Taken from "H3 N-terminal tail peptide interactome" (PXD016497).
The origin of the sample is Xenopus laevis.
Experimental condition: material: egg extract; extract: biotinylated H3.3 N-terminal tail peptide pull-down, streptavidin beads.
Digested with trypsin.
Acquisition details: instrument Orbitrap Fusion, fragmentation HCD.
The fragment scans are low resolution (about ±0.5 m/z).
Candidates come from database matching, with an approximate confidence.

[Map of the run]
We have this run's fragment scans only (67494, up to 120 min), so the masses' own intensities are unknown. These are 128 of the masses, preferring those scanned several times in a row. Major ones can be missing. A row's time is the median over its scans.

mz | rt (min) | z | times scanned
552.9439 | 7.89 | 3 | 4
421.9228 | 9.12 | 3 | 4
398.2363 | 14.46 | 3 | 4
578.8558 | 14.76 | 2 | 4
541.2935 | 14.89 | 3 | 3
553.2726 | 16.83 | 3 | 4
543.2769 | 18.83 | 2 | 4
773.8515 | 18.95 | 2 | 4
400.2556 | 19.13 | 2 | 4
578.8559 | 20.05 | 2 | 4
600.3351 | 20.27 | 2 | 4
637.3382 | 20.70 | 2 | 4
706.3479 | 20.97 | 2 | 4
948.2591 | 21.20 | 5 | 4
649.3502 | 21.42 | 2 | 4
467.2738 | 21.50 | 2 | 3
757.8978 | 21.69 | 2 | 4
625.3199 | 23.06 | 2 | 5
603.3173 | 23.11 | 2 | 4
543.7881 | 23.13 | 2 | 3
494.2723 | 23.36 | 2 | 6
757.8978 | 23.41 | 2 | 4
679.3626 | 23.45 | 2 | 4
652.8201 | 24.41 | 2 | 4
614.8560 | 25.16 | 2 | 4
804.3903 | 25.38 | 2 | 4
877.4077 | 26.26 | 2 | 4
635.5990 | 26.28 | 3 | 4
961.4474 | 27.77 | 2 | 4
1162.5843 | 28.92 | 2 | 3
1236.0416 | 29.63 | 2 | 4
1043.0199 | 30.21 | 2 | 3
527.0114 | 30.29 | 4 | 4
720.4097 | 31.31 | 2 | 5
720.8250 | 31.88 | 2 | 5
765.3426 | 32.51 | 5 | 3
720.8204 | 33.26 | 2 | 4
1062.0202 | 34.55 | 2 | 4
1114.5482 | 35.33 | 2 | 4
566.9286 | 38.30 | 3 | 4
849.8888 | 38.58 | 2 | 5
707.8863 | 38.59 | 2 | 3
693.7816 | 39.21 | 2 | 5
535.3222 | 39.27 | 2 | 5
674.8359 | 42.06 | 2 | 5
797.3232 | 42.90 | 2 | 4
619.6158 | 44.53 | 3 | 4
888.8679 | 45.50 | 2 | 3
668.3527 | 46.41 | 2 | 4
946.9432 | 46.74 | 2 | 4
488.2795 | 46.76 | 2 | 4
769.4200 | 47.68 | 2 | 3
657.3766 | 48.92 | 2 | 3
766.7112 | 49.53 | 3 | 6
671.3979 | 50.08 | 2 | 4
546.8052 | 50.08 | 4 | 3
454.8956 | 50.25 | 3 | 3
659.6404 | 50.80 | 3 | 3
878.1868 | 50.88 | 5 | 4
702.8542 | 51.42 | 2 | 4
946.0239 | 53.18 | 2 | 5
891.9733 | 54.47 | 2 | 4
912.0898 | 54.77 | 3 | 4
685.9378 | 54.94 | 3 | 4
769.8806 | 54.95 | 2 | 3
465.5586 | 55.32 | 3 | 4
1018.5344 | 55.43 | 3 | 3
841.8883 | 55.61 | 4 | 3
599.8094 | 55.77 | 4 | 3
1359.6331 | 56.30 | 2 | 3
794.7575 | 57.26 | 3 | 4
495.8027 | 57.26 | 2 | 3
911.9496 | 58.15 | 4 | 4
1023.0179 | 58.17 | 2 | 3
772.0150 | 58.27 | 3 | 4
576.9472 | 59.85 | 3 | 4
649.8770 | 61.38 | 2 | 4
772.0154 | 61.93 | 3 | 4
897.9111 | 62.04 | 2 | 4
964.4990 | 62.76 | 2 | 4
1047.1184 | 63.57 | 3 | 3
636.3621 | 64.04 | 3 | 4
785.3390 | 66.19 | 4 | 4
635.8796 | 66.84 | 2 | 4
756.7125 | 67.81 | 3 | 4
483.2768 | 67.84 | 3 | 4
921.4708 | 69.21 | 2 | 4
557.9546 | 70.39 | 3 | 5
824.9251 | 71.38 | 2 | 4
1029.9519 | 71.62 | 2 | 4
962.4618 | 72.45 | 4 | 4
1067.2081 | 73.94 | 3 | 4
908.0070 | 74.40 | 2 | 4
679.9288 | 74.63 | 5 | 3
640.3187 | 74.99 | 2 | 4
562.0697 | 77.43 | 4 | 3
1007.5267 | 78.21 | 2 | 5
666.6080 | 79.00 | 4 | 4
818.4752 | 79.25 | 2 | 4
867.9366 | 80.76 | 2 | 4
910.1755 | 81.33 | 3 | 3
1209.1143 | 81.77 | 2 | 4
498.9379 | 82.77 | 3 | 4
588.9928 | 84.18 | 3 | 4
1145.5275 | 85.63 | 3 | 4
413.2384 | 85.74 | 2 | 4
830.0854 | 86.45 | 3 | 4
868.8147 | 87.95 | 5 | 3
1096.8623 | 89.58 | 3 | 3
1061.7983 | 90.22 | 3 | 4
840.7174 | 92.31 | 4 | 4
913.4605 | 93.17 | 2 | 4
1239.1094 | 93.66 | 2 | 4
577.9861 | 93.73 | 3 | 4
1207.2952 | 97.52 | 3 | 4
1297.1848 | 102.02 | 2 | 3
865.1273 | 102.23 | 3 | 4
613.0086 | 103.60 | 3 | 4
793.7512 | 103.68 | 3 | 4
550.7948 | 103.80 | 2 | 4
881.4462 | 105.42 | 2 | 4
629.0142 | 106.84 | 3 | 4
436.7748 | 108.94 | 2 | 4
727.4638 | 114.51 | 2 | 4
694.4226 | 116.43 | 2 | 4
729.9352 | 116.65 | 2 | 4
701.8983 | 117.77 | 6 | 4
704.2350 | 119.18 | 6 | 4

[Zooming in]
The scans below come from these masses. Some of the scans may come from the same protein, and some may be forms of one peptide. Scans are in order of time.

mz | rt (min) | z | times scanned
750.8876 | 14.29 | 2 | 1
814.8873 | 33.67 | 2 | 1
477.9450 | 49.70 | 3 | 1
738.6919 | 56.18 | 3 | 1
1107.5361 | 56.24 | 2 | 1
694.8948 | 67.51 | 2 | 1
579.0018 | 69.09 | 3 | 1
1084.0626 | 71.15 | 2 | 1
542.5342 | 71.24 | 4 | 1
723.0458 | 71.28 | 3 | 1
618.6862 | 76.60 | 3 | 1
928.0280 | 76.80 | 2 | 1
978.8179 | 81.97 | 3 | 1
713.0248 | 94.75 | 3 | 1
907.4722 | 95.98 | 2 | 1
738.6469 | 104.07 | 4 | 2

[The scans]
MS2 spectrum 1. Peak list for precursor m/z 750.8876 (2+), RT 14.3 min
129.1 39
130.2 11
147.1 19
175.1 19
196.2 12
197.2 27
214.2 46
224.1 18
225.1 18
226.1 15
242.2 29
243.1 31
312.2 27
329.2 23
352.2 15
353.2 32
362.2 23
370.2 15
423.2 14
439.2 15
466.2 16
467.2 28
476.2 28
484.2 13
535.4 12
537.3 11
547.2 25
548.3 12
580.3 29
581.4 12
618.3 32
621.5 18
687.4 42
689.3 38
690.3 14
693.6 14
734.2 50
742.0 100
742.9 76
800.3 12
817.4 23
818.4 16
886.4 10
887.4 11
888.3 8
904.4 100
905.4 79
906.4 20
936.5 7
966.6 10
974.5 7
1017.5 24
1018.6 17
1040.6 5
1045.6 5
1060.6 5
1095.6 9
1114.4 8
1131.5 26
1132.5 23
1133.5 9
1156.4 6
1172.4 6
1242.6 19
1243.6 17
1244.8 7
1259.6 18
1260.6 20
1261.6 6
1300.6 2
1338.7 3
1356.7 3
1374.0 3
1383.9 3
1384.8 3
Labelled peaks:
147.1: y1 +K
362.2: y4 +SGA
476.2: y5 +N
547.2: y6 +A
618.3: y7 +A
689.3: y8 +A
817.4: y9 +Q
904.4: y10 +S
1017.5: y11 +I
1131.5: y12 +N
1259.6: y13 +Q
687.4: y14^2+ +L
242.2: b2 +QL
370.2: b3 +Q
484.2: b4 +N
129.1: y1-18
800.3: y9-17
886.4: y10-18
887.4: y10-17
1242.6: y13-17
621.5: y13-18^2+
224.1: b2-18
225.1: b2-17
352.2: b3-18
353.2: b3-17
466.2: b4-18
467.2: b4-17
580.3: b5-17
936.5: b9-18
214.2: a2
742.0: parent-18^2+
548.3: y6 iso1
581.4: b5-17 iso1
690.3: y8 iso1
1018.6: y11 iso1
1132.5: y12 iso1
1243.6: y13-17 iso1
Peptide call: QLQNISQAAANSGAK, probability 90%

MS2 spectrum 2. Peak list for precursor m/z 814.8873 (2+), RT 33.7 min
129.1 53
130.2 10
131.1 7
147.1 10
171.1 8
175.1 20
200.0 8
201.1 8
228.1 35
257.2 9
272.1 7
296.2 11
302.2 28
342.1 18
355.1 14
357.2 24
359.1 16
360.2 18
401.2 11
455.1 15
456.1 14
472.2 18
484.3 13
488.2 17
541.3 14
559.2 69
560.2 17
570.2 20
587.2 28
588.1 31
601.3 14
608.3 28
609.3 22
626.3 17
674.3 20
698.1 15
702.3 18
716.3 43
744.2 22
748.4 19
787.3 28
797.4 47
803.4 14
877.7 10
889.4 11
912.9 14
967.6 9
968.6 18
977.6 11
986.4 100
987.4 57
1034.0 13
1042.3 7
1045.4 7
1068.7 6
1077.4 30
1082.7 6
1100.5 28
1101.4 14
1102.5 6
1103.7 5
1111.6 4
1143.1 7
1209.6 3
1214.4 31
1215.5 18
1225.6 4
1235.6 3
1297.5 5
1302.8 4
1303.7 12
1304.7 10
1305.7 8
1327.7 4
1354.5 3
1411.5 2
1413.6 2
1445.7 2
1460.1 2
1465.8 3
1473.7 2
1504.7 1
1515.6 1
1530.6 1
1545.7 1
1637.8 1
Labelled peaks:
175.1: y1 +R
559.2: y5
674.3: y6 +D
889.4: y8 +SQ
986.4: y9 +P
1100.5: y10 +N
1214.4: y11 +N
1327.7: y12 +L
171.1: b2 +IG
302.2: b3 +M
357.2: y3-18
541.3: y5-18
626.3: b6-17
560.2: y5 iso1
987.4: y9 iso1
1101.4: y10 iso1
1215.5: y11 iso1
Peptide call: IGMLNNPSQDPSAER, probability 99%

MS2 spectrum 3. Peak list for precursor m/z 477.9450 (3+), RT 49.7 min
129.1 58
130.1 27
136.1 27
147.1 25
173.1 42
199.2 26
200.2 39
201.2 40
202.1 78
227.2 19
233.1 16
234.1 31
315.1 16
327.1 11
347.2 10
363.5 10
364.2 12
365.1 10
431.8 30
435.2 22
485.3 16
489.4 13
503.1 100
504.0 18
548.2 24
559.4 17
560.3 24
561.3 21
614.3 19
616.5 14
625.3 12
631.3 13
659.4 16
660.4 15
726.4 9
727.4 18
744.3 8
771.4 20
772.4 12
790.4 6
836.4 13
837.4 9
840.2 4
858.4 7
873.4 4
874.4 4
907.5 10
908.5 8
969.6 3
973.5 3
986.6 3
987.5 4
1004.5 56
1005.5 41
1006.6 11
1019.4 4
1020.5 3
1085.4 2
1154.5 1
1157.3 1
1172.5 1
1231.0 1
Labelled peaks:
147.1: y1 +K
234.1: y2 +S
347.2: y3 +I
561.3: y5 +DV
836.4: y7 +FK
907.5: y8 +A
1004.5: y9 +P
503.1: y9^2+
559.4: y10^2+ +L
616.5: y11^2+ +N
201.2: b2 +LS
315.1: b3 +N
1085.4: b10
129.1: y1-18
987.5: y9-17
969.6: b9-17
173.1: a2
485.3: b9-17^2+ or b9-18^2+
908.5: y8 iso1
1005.5: y9 iso1
Peptide call: LSNLPAFKDVISK, probability 99%

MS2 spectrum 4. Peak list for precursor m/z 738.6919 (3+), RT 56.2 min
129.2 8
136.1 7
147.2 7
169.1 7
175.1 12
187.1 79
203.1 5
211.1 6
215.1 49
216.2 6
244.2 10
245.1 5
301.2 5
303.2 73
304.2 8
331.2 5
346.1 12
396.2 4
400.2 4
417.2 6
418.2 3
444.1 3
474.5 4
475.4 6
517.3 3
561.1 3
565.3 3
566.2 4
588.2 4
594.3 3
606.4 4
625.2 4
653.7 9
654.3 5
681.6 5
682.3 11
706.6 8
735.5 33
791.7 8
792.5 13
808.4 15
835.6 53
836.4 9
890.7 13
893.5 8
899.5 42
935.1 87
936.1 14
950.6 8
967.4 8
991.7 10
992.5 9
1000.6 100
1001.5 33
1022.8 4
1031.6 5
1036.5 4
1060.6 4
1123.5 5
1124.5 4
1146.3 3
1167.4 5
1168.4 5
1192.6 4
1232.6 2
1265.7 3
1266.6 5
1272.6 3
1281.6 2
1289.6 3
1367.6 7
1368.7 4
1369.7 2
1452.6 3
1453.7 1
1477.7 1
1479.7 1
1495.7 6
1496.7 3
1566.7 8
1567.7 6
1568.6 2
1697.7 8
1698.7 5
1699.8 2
Labelled peaks:
175.1: y1 +R
303.2: y2 +Q
565.3: y4 +FD
808.4: y6 +NE
1036.5: y8 +ID
1192.6: y9 +R
625.2: y10^2+ +G
653.7: y11^2+ +G
735.5: y12^2+ +Y
835.6: y14^2+ +SI
899.5: y15^2+ +Q
935.1: y16^2+ +A
1000.6: y17^2+ +M
215.1: b2 +TL
346.1: b3 +M
417.2: b4 +A
1289.6: y11-17
1452.6: y12-17
991.7: y17-18^2+
187.1: a2
517.3: a5
890.7: y15-18^2+ or b16-17^2+
136.1: imm Y
1453.7: y12-17 iso1
Peptide call: TLMAQSIYGGRIDNEFDQR, probability 99%

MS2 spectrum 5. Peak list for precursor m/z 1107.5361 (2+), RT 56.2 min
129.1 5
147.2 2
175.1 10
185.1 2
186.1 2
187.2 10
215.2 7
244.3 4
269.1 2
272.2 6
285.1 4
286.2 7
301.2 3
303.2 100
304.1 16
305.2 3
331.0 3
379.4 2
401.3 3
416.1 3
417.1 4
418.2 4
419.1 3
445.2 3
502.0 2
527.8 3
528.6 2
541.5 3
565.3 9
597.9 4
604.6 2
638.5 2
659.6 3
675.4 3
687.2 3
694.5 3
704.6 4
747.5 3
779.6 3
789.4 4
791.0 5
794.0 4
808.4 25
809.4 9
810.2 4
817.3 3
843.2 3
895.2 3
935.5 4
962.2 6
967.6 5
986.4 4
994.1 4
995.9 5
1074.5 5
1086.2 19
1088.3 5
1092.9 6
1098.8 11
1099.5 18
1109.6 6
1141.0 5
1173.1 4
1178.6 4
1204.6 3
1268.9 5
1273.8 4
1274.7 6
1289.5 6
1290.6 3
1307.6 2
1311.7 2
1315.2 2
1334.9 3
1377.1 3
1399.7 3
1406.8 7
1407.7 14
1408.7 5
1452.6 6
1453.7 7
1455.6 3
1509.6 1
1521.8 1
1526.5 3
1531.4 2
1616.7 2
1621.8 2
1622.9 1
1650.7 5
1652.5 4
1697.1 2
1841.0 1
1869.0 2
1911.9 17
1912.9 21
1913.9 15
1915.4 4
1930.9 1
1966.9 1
Same neutral mass as scan 4, at another charge and at about the same time. Shared peaks include that scan's b2, y1, y2, y4 and y6.
Labelled peaks:
175.1: y1 +R
303.2: y2 +Q
418.2: y3 +D
565.3: y4 +F
694.5: y5 +E
808.4: y6 +N
1869.0: y16
215.2: b2 +TL
1178.6: b11
1406.8: b13 +ID
1911.9: b17
285.1: y2-18
286.2: y2-17
401.3: y3-17
1289.5: y11-17
1452.6: y12-17
1273.8: b12-18
1274.7: b12-17
187.2: a2
1098.8: parent-18^2+
1099.5: parent-17^2+
809.4: y6 iso1
1290.6: y11-17 iso1
1453.7: y12-17 iso1
1912.9: b17 iso1
Peptide call: TLMAQSIYGGRIDNEFDQR, probability 99%

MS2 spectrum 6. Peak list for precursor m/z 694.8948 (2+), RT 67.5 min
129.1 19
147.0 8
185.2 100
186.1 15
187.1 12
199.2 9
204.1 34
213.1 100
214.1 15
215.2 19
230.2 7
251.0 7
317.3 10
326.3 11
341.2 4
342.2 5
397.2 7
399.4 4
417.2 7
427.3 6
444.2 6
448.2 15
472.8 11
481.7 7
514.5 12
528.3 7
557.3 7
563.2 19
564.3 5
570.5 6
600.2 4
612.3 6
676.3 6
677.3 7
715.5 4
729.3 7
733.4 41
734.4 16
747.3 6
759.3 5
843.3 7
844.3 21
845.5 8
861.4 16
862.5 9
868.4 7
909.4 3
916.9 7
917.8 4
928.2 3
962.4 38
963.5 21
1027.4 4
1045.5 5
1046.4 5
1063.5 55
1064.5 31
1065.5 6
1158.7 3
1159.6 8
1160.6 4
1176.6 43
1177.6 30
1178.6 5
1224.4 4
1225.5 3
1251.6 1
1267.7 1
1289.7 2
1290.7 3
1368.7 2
Labelled peaks:
147.0: y1 +K
204.1: y2 +G
317.3: y3 +I
448.2: y4 +M
563.2: y5 +D
676.3: y6 +I
733.4: y7 +G
861.4: y8 +Q
962.4: y9 +T
481.7: y9^2+
1063.5: y10 +T
1176.6: y11 +L
1289.7: y12 +L
213.1: b2 +VL
326.3: b3 +L
427.3: b4 +T
528.3: b5 +T
129.1: y1-18
715.5: y7-18
843.3: y8-18
844.3: y8-17
472.8: y9-18^2+
1045.5: y10-18
1046.4: y10-17
1158.7: y11-18
1159.6: y11-17
185.2: a2
399.4: a4
564.3: y5 iso1
734.4: y7 iso1
845.5: y8-17 iso1
862.5: y8 iso1
963.5: y9 iso1
1064.5: y10 iso1
1160.6: y11-17 iso1
1177.6: y11 iso1
Peptide call: VLLTTQGIDMIGK, probability 99%

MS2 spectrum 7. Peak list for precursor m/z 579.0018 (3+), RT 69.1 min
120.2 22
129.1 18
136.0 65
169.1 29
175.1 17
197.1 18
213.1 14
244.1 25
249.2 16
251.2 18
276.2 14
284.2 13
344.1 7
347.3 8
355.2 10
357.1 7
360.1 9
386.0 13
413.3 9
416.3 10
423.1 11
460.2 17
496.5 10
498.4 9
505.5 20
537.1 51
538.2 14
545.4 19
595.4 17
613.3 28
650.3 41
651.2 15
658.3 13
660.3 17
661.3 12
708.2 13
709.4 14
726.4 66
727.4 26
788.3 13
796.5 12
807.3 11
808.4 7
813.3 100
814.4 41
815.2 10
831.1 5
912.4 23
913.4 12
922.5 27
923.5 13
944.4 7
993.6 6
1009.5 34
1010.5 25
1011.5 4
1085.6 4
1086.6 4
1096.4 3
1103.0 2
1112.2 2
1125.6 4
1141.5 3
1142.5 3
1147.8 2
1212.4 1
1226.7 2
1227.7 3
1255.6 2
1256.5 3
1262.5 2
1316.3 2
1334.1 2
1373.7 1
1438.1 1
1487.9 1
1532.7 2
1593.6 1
Labelled peaks:
175.1: y1 +R
276.2: y2 +T
423.1: y3 +F
537.1: y4 +N
650.3: y5 +L
813.3: y6 +Y
912.4: y7 +V
1009.5: y8 +P
505.5: y8^2+
613.3: b6
726.4: b7 +L
922.5: b9 +PV
1085.6: b10 +Y
595.4: b6-18
709.4: b7-17
355.2: b7-17^2+ or b7-18^2+
136.0: imm Y
538.2: y4 iso1
651.2: y5 iso1
727.4: b7 iso1
814.4: y6 iso1
913.4: y7 iso1
923.5: b9 iso1
1010.5: y8 iso1
Peptide call: KANVVTLPVYLNFTR, probability 99%

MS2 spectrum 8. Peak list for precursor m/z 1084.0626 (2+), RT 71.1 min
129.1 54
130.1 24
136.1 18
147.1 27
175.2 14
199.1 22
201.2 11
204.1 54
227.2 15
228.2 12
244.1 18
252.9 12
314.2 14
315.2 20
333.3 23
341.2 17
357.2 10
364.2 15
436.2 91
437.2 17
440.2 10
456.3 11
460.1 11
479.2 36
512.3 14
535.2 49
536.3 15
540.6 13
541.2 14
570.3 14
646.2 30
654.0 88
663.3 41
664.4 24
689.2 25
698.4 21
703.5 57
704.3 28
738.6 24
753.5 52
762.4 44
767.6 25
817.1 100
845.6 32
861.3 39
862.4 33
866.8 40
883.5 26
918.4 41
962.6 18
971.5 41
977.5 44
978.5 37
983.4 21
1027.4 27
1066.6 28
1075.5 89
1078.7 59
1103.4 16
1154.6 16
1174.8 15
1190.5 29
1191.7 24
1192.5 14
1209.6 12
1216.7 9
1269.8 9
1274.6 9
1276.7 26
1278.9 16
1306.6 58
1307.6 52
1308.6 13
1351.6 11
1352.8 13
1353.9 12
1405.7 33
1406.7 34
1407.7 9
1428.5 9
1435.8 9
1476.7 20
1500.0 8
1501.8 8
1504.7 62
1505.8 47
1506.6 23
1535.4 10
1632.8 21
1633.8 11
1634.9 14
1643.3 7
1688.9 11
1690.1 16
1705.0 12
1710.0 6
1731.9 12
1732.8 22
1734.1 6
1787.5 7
Labelled peaks:
147.1: y1 +K
204.1: y2 +G
333.3: y3 +E
436.2: y4 +C
535.2: y5 +V
663.3: y6 +Q
762.4: y7 +V
861.3: y8 +V
1190.5: y11 +LTD
1688.9: y15
971.5: y17^2+ +HD
1027.4: y18^2+ +L
227.2: b2 +LL
364.2: b3 +H
479.2: b4 +D
977.5: b8
1306.6: b11 +LTD
654.0: b11^2+
1405.7: b12 +V
703.5: b12^2+
1504.7: b13 +V
1632.8: b14 +Q
817.1: b14^2+
1731.9: b15 +V
129.1: y1-18
646.2: y6-17
199.1: a2
1476.7: a13
437.2: y4 iso1
536.3: y5 iso1
1307.6: b11 iso1
1406.7: b12 iso1
1505.8: b13 iso1
1633.8: b14 iso1
Peptide call: LLHDVRQDLTDVVQVCEGK, probability 99%

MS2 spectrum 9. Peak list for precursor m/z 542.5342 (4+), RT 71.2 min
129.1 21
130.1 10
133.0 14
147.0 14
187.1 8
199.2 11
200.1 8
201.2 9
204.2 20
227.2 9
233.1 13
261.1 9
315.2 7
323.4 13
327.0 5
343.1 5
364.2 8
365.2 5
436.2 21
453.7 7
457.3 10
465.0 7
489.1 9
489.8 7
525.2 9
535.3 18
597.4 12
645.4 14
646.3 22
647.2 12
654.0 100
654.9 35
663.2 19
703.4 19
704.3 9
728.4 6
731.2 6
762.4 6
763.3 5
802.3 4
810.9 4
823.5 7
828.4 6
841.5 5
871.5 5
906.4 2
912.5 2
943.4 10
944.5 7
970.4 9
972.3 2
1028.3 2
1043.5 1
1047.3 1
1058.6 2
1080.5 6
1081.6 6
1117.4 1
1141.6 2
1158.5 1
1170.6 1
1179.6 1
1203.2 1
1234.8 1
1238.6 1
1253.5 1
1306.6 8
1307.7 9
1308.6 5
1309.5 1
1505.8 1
The same neutral mass as scan 8, at another charge and at about the same time. Shared peaks include scan 8's b11^2+, b12^2+, y1, y2, y4, y5, y6 and y7.
Labelled peaks:
147.0: y1 +K
204.2: y2 +G
436.2: y4 +CE
535.3: y5 +V
663.2: y6 +Q
762.4: y7 +V
227.2: b2 +LL
364.2: b3 +H
1306.6: b11
654.0: b11^2+
703.4: b12^2+ +V
129.1: y1-18
187.1: y2-17
315.2: y3-18
646.3: y6-17
199.2: a2
489.1: y9^2+ or b8^2+
647.2: y6-17 iso1
Peptide call: LLHDVRQDLTDVVQVCEGK, probability 99%

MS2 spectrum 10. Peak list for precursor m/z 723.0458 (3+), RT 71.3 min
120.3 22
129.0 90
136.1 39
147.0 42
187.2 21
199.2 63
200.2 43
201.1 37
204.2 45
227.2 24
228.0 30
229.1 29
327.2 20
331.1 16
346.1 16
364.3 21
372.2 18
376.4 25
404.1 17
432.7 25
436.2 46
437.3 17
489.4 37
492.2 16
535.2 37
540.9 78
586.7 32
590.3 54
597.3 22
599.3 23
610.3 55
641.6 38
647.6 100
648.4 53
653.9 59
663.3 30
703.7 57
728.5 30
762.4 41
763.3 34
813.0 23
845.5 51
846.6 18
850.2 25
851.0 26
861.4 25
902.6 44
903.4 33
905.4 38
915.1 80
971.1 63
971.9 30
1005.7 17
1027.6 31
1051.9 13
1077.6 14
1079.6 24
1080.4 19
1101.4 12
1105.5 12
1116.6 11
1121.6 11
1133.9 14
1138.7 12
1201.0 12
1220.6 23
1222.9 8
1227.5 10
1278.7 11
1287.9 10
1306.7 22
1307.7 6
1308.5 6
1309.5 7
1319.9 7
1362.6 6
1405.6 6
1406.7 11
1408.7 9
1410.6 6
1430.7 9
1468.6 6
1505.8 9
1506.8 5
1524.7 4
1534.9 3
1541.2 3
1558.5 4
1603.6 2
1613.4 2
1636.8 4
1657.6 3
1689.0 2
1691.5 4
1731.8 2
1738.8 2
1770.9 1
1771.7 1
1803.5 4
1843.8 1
Same neutral mass as scan 8, at another charge and at about the same time. The peaks in common include that scan's y4, y5, y6, y7, y8, y15, y17^2+ and y18^2+.
Labelled peaks:
147.0: y1 +K
204.2: y2 +G
436.2: y4 +CE
535.2: y5 +V
663.3: y6 +Q
762.4: y7 +V
861.4: y8 +V
1077.6: y10 +TD
1689.0: y15
902.6: y16^2+ +D
971.1: y17^2+ +H
1027.6: y18^2+ +L
227.2: b2 +LL
364.3: b3 +H
1306.7: b11
703.7: b12^2+ +V
1731.8: b15 +VQV
129.0: y1-18
187.2: y2-17
346.1: b3-18
199.2: a2
437.3: y4 iso1
1307.7: b11 iso1
Peptide call: LLHDVRQDLTDVVQVCEGK, probability 99%

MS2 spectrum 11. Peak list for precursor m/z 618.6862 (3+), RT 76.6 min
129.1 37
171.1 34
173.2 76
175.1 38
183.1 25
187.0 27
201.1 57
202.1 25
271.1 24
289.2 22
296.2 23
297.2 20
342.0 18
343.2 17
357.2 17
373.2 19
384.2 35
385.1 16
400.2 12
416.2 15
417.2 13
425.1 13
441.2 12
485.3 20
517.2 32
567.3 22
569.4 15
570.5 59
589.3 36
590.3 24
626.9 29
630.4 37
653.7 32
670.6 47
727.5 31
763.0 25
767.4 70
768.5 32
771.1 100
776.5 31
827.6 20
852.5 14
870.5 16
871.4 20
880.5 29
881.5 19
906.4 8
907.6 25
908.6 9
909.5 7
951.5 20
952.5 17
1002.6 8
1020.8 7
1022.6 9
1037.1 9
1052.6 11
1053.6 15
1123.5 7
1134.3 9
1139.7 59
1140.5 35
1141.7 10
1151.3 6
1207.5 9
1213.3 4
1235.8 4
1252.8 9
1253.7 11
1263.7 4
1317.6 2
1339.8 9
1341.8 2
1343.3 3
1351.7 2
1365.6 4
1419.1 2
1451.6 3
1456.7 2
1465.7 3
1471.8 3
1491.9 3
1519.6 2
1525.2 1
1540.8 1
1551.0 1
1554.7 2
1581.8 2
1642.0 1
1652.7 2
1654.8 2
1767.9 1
Labelled peaks:
175.1: y1 +R
416.2: y3 +QL
517.2: y4 +T
630.4: y5 +I
767.4: y6 +H
384.2: y6^2+
880.5: y7 +L
951.5: y8 +A
1052.6: y9 +T
1139.7: y10 +S
570.5: y10^2+
1252.8: y11 +I
626.9: y11^2+
1339.8: y12 +S
670.6: y12^2+
727.5: y13^2+ +N
485.3: y13^3+
1540.8: y14 +S
771.1: y14^2+
827.6: y15^2+ +L
871.4: y16^2+ +S
201.1: b2 +LS
271.1: y2-17
1235.8: y11-17
183.1: b2-18
296.2: b3-18
173.2: a2
373.2: a4
768.5: y6 iso1
881.5: y7 iso1
1140.5: y10 iso1
Peptide call: LSLSNSISTALHITQLR, probability 99%

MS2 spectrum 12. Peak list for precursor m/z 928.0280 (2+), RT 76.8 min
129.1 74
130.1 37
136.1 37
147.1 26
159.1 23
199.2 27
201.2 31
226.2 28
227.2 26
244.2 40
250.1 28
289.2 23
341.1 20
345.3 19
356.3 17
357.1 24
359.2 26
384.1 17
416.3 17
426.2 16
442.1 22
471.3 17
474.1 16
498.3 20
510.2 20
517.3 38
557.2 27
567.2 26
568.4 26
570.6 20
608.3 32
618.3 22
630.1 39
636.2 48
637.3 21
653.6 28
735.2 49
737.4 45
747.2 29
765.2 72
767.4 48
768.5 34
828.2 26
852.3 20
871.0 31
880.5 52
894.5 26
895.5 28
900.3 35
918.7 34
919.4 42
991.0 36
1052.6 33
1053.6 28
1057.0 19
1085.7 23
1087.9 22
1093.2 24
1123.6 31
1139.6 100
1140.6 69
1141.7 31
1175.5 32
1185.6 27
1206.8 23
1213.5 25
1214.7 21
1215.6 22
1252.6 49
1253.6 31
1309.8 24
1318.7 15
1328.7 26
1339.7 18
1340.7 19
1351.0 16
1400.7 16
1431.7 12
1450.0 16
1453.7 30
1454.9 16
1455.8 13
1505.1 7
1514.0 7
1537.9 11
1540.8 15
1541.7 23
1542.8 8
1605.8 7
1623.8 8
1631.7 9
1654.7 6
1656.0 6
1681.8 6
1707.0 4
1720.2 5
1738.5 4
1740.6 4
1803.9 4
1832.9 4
Labelled peaks:
416.3: y3 +QLR
517.3: y4 +T
767.4: y6 +HI
880.5: y7 +L
1052.6: y9 +TA
1139.6: y10 +S
570.6: y10^2+
1252.6: y11 +I
1339.7: y12 +S
1453.7: y13 +N
1540.8: y14 +S
871.0: y16^2+ +SL
201.2: b2 +LS
498.3: b5-17
918.7: parent-18^2+
919.4: parent-17^2+
1140.6: y10 iso1
1253.6: y11 iso1
1454.9: y13 iso1
Peptide call: LSLSNSISTALHITQLR as its M+1 isotope, probability 99%

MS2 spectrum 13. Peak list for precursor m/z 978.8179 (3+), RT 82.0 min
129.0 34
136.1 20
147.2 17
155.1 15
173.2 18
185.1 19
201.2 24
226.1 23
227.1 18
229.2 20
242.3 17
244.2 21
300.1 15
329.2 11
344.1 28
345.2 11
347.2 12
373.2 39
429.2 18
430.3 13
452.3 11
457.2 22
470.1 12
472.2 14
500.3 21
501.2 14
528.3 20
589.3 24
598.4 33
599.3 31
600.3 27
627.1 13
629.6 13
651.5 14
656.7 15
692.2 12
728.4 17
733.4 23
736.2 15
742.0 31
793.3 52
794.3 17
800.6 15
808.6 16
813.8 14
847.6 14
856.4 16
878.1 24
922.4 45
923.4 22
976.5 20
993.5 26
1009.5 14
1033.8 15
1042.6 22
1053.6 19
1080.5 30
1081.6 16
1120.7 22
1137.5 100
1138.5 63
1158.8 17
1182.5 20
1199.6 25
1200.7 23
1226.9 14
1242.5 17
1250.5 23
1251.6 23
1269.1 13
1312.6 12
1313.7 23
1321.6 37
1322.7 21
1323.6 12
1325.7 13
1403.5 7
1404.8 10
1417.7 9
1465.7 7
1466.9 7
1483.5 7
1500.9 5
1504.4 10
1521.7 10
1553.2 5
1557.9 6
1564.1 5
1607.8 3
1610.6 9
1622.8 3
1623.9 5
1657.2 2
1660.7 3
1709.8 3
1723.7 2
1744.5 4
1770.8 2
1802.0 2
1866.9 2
Labelled peaks:
147.2: y1 +K
347.2: y3 +AE
589.3: y5 +NQ
793.3: y7 +GF
922.4: y8 +E
993.5: y9 +A
1080.5: y10 +S
1137.5: y11 +G
1250.5: y12 +I
1321.6: y13 +A
1521.7: y15 +SI
1622.8: y16 +T
344.1: b3 +VED
457.2: b4 +L
528.3: b5 +A
728.4: b7 +AE
856.4: b8 +Q
1199.6: b11 +NTQ
1312.6: b12 +I
1500.9: b14 +TS
129.0: y1-18
329.2: y3-18
976.5: y9-17
1417.7: y14-17
1182.5: b11-17
742.0: b14-18^2+
201.2: a2
500.3: a5
794.3: y7 iso1
923.4: y8 iso1
1081.6: y10 iso1
1138.5: y11 iso1
1200.7: b11 iso1
1322.7: y13 iso1
Peptide call: VEDLAAEQNTQITSIAIGSAEGFNQAEK, probability 99%

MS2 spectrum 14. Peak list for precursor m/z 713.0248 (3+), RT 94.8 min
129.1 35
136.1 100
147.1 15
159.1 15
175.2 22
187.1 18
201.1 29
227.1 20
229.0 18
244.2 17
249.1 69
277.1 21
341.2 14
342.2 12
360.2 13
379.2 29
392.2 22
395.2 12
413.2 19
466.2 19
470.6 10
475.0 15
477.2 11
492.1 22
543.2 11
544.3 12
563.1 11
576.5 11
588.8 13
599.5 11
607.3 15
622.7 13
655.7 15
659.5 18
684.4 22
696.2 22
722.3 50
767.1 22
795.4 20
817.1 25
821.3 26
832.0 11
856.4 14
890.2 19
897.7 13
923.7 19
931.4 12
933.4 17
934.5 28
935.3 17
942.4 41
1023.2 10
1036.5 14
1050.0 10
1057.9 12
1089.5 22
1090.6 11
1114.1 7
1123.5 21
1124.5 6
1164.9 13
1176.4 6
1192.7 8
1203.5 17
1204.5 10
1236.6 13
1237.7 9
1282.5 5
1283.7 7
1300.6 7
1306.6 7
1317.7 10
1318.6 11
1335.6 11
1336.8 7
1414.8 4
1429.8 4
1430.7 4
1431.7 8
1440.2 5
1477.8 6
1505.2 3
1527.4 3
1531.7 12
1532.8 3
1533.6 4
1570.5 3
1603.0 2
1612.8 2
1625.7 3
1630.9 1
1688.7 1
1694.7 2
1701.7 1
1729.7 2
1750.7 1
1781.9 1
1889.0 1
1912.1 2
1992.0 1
Labelled peaks:
175.2: y1 +R
466.2: y3 +YK
696.2: y5 +DD
795.4: y6 +V
942.4: y7 +F
1089.5: y8 +F
1203.5: y9 +N
1317.7: y10 +N
659.5: y10^2+
1430.7: y11 +L
1531.7: y12 +T
817.1: y13^2+ +T
931.4: y15^2+ +DL
277.1: b2 +YL
392.2: b3 +D
934.5: b8
1300.6: y10-17
249.1: a2
136.1: imm Y
935.3: b8 iso1
1090.6: y8 iso1
1204.5: y9 iso1
1318.6: y10 iso1
1532.8: y12 iso1
Peptide call: YLDLTTLNNFFVDDYKR, probability 99%

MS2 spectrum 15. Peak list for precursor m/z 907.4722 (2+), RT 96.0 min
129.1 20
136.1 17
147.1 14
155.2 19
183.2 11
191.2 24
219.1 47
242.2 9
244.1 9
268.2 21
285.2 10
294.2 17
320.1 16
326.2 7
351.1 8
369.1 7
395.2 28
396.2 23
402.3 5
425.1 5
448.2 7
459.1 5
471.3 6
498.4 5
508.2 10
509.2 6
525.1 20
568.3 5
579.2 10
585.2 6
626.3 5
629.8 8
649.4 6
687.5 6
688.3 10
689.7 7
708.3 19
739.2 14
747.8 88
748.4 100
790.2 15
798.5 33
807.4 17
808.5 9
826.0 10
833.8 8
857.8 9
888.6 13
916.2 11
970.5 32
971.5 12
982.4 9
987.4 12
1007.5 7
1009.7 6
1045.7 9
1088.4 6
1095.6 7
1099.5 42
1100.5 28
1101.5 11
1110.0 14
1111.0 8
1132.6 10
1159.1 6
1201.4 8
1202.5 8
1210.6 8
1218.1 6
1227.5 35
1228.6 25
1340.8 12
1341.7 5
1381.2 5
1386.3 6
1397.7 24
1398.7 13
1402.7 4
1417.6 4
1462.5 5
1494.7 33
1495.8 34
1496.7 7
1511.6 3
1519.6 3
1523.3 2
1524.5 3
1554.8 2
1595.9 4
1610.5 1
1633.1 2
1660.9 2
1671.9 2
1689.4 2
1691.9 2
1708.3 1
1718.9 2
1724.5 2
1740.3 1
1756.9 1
Labelled peaks:
147.1: y1 +K
294.2: y2 +F
395.2: y3 +T
508.2: y4 +I
579.2: y5 +A
708.3: y6 +E
807.4: y7 +V
970.5: y8 +Y
1099.5: y9 +E
1227.5: y10 +Q
1340.8: y11 +L
1397.7: y12 +G
1494.7: y13 +P
747.8: y13^2+
1595.9: y14 +T
798.5: y14^2+
219.1: b2 +AF
320.1: b3 +T
1007.5: b9
129.1: y1-18
1210.6: y10-17
1088.4: b10-18
1402.7: b13-17
191.2: a2
136.1: imm Y
808.5: y7 iso1
971.5: y8 iso1
1100.5: y9 iso1
1228.6: y10 iso1
1341.7: y11 iso1
1398.7: y12 iso1
1495.8: y13 iso1
Peptide call: AFTPGLQEYVEAITFK, probability 99%

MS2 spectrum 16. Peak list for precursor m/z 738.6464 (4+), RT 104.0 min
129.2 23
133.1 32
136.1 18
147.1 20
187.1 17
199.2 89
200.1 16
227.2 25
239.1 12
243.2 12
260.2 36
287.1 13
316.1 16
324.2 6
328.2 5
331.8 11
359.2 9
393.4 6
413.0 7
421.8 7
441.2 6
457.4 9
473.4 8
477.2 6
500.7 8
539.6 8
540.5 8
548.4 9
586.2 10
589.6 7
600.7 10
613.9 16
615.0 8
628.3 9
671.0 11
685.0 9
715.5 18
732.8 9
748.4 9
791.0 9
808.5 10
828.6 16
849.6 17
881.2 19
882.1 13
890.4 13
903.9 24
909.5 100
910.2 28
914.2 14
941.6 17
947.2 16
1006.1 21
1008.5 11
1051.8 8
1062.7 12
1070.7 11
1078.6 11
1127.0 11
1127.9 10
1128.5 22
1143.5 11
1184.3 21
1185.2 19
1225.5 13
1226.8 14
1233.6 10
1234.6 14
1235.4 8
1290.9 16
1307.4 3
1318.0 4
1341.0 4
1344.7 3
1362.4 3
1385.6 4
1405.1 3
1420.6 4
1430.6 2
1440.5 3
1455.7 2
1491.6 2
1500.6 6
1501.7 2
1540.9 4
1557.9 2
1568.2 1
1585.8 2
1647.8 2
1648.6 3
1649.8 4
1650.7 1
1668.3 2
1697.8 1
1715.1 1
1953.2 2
Labelled peaks:
147.1: y1 +K
260.2: y2 +L
359.2: y3 +V
715.5: y6 +ENL
828.6: y7 +L
941.6: y8 +L
1078.6: y9 +H
1455.7: y12 +DDF
1697.8: y14 +NQ
849.6: y14^2+
890.4: y22^3+
909.5: y23^3+ +G
947.2: y24^3+ +I
227.2: b2 +II
1008.5: b9
685.0: b12^2+ +VFN
1006.1: b17^2+
1062.7: b18^2+ +L
129.2: y1-18
243.2: y2-17
914.2: y15-18^2+
199.2: a2
671.0: y11^2+ or b17^3+
Peptide call: IIGPLRDNEVFNQDDFHLLENLVLK, probability 99%

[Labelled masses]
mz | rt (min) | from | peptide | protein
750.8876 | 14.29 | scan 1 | QLQNISQAAANSGAK | dync1h1.L
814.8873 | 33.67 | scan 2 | IGMLNNPSQDPSAER | uggt1.L
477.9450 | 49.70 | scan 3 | LSNLPAFKDVISK | dync1h1.L
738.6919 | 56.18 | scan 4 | TLMAQSIYGGRIDNEFDQR | dync1h1.L
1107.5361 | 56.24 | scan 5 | TLMAQSIYGGRIDNEFDQR | dync1h1.L
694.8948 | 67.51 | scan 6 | VLLTTQGIDMIGK | dync1h1.L
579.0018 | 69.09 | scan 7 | KANVVTLPVYLNFTR | dync1h1.L
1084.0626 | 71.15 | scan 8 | LLHDVRQDLTDVVQVCEGK | dync1h1.L
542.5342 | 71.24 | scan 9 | LLHDVRQDLTDVVQVCEGK | dync1h1.L
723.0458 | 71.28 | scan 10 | LLHDVRQDLTDVVQVCEGK | dync1h1.L
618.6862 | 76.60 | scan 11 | LSLSNSISTALHITQLR | dync1h1.L
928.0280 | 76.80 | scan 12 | LSLSNSISTALHITQLR as its M+1 isotope | dync1h1.L
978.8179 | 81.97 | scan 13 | VEDLAAEQNTQITSIAIGSAEGFNQAEK | dync1h1.L
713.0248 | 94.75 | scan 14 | YLDLTTLNNFFVDDYKR | uggt1.L
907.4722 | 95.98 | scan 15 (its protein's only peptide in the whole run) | AFTPGLQEYVEAITFK | tsnax.S (rests on one peptide)
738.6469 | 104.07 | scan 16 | IIGPLRDNEVFNQDDFHLLENLVLK | uggt1.L

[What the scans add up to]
- Scans 1, 3, 4, 5, 6, 7, 8, 9, 10, 11, 12 and 13: 8 peptides of Cytoplasmic dynein 1 heavy chain 1 (dync1h1.L, A0A1L8F9X9). These scans cover residues 3937-3949, 4054-4081, 4244-4262, 4329-4341, 4422-4440, 4487-4501, 4574-4590 and 4600-4614 of its 4645 residues.
- Scans 2, 14 and 16: 3 peptides of UDP-glucose ceramide glucosyltransferase-like 1 (uggt1.L, A0A1L8GB77). These scans cover residues 681-697, 768-782 and 874-898 of its 1528 residues.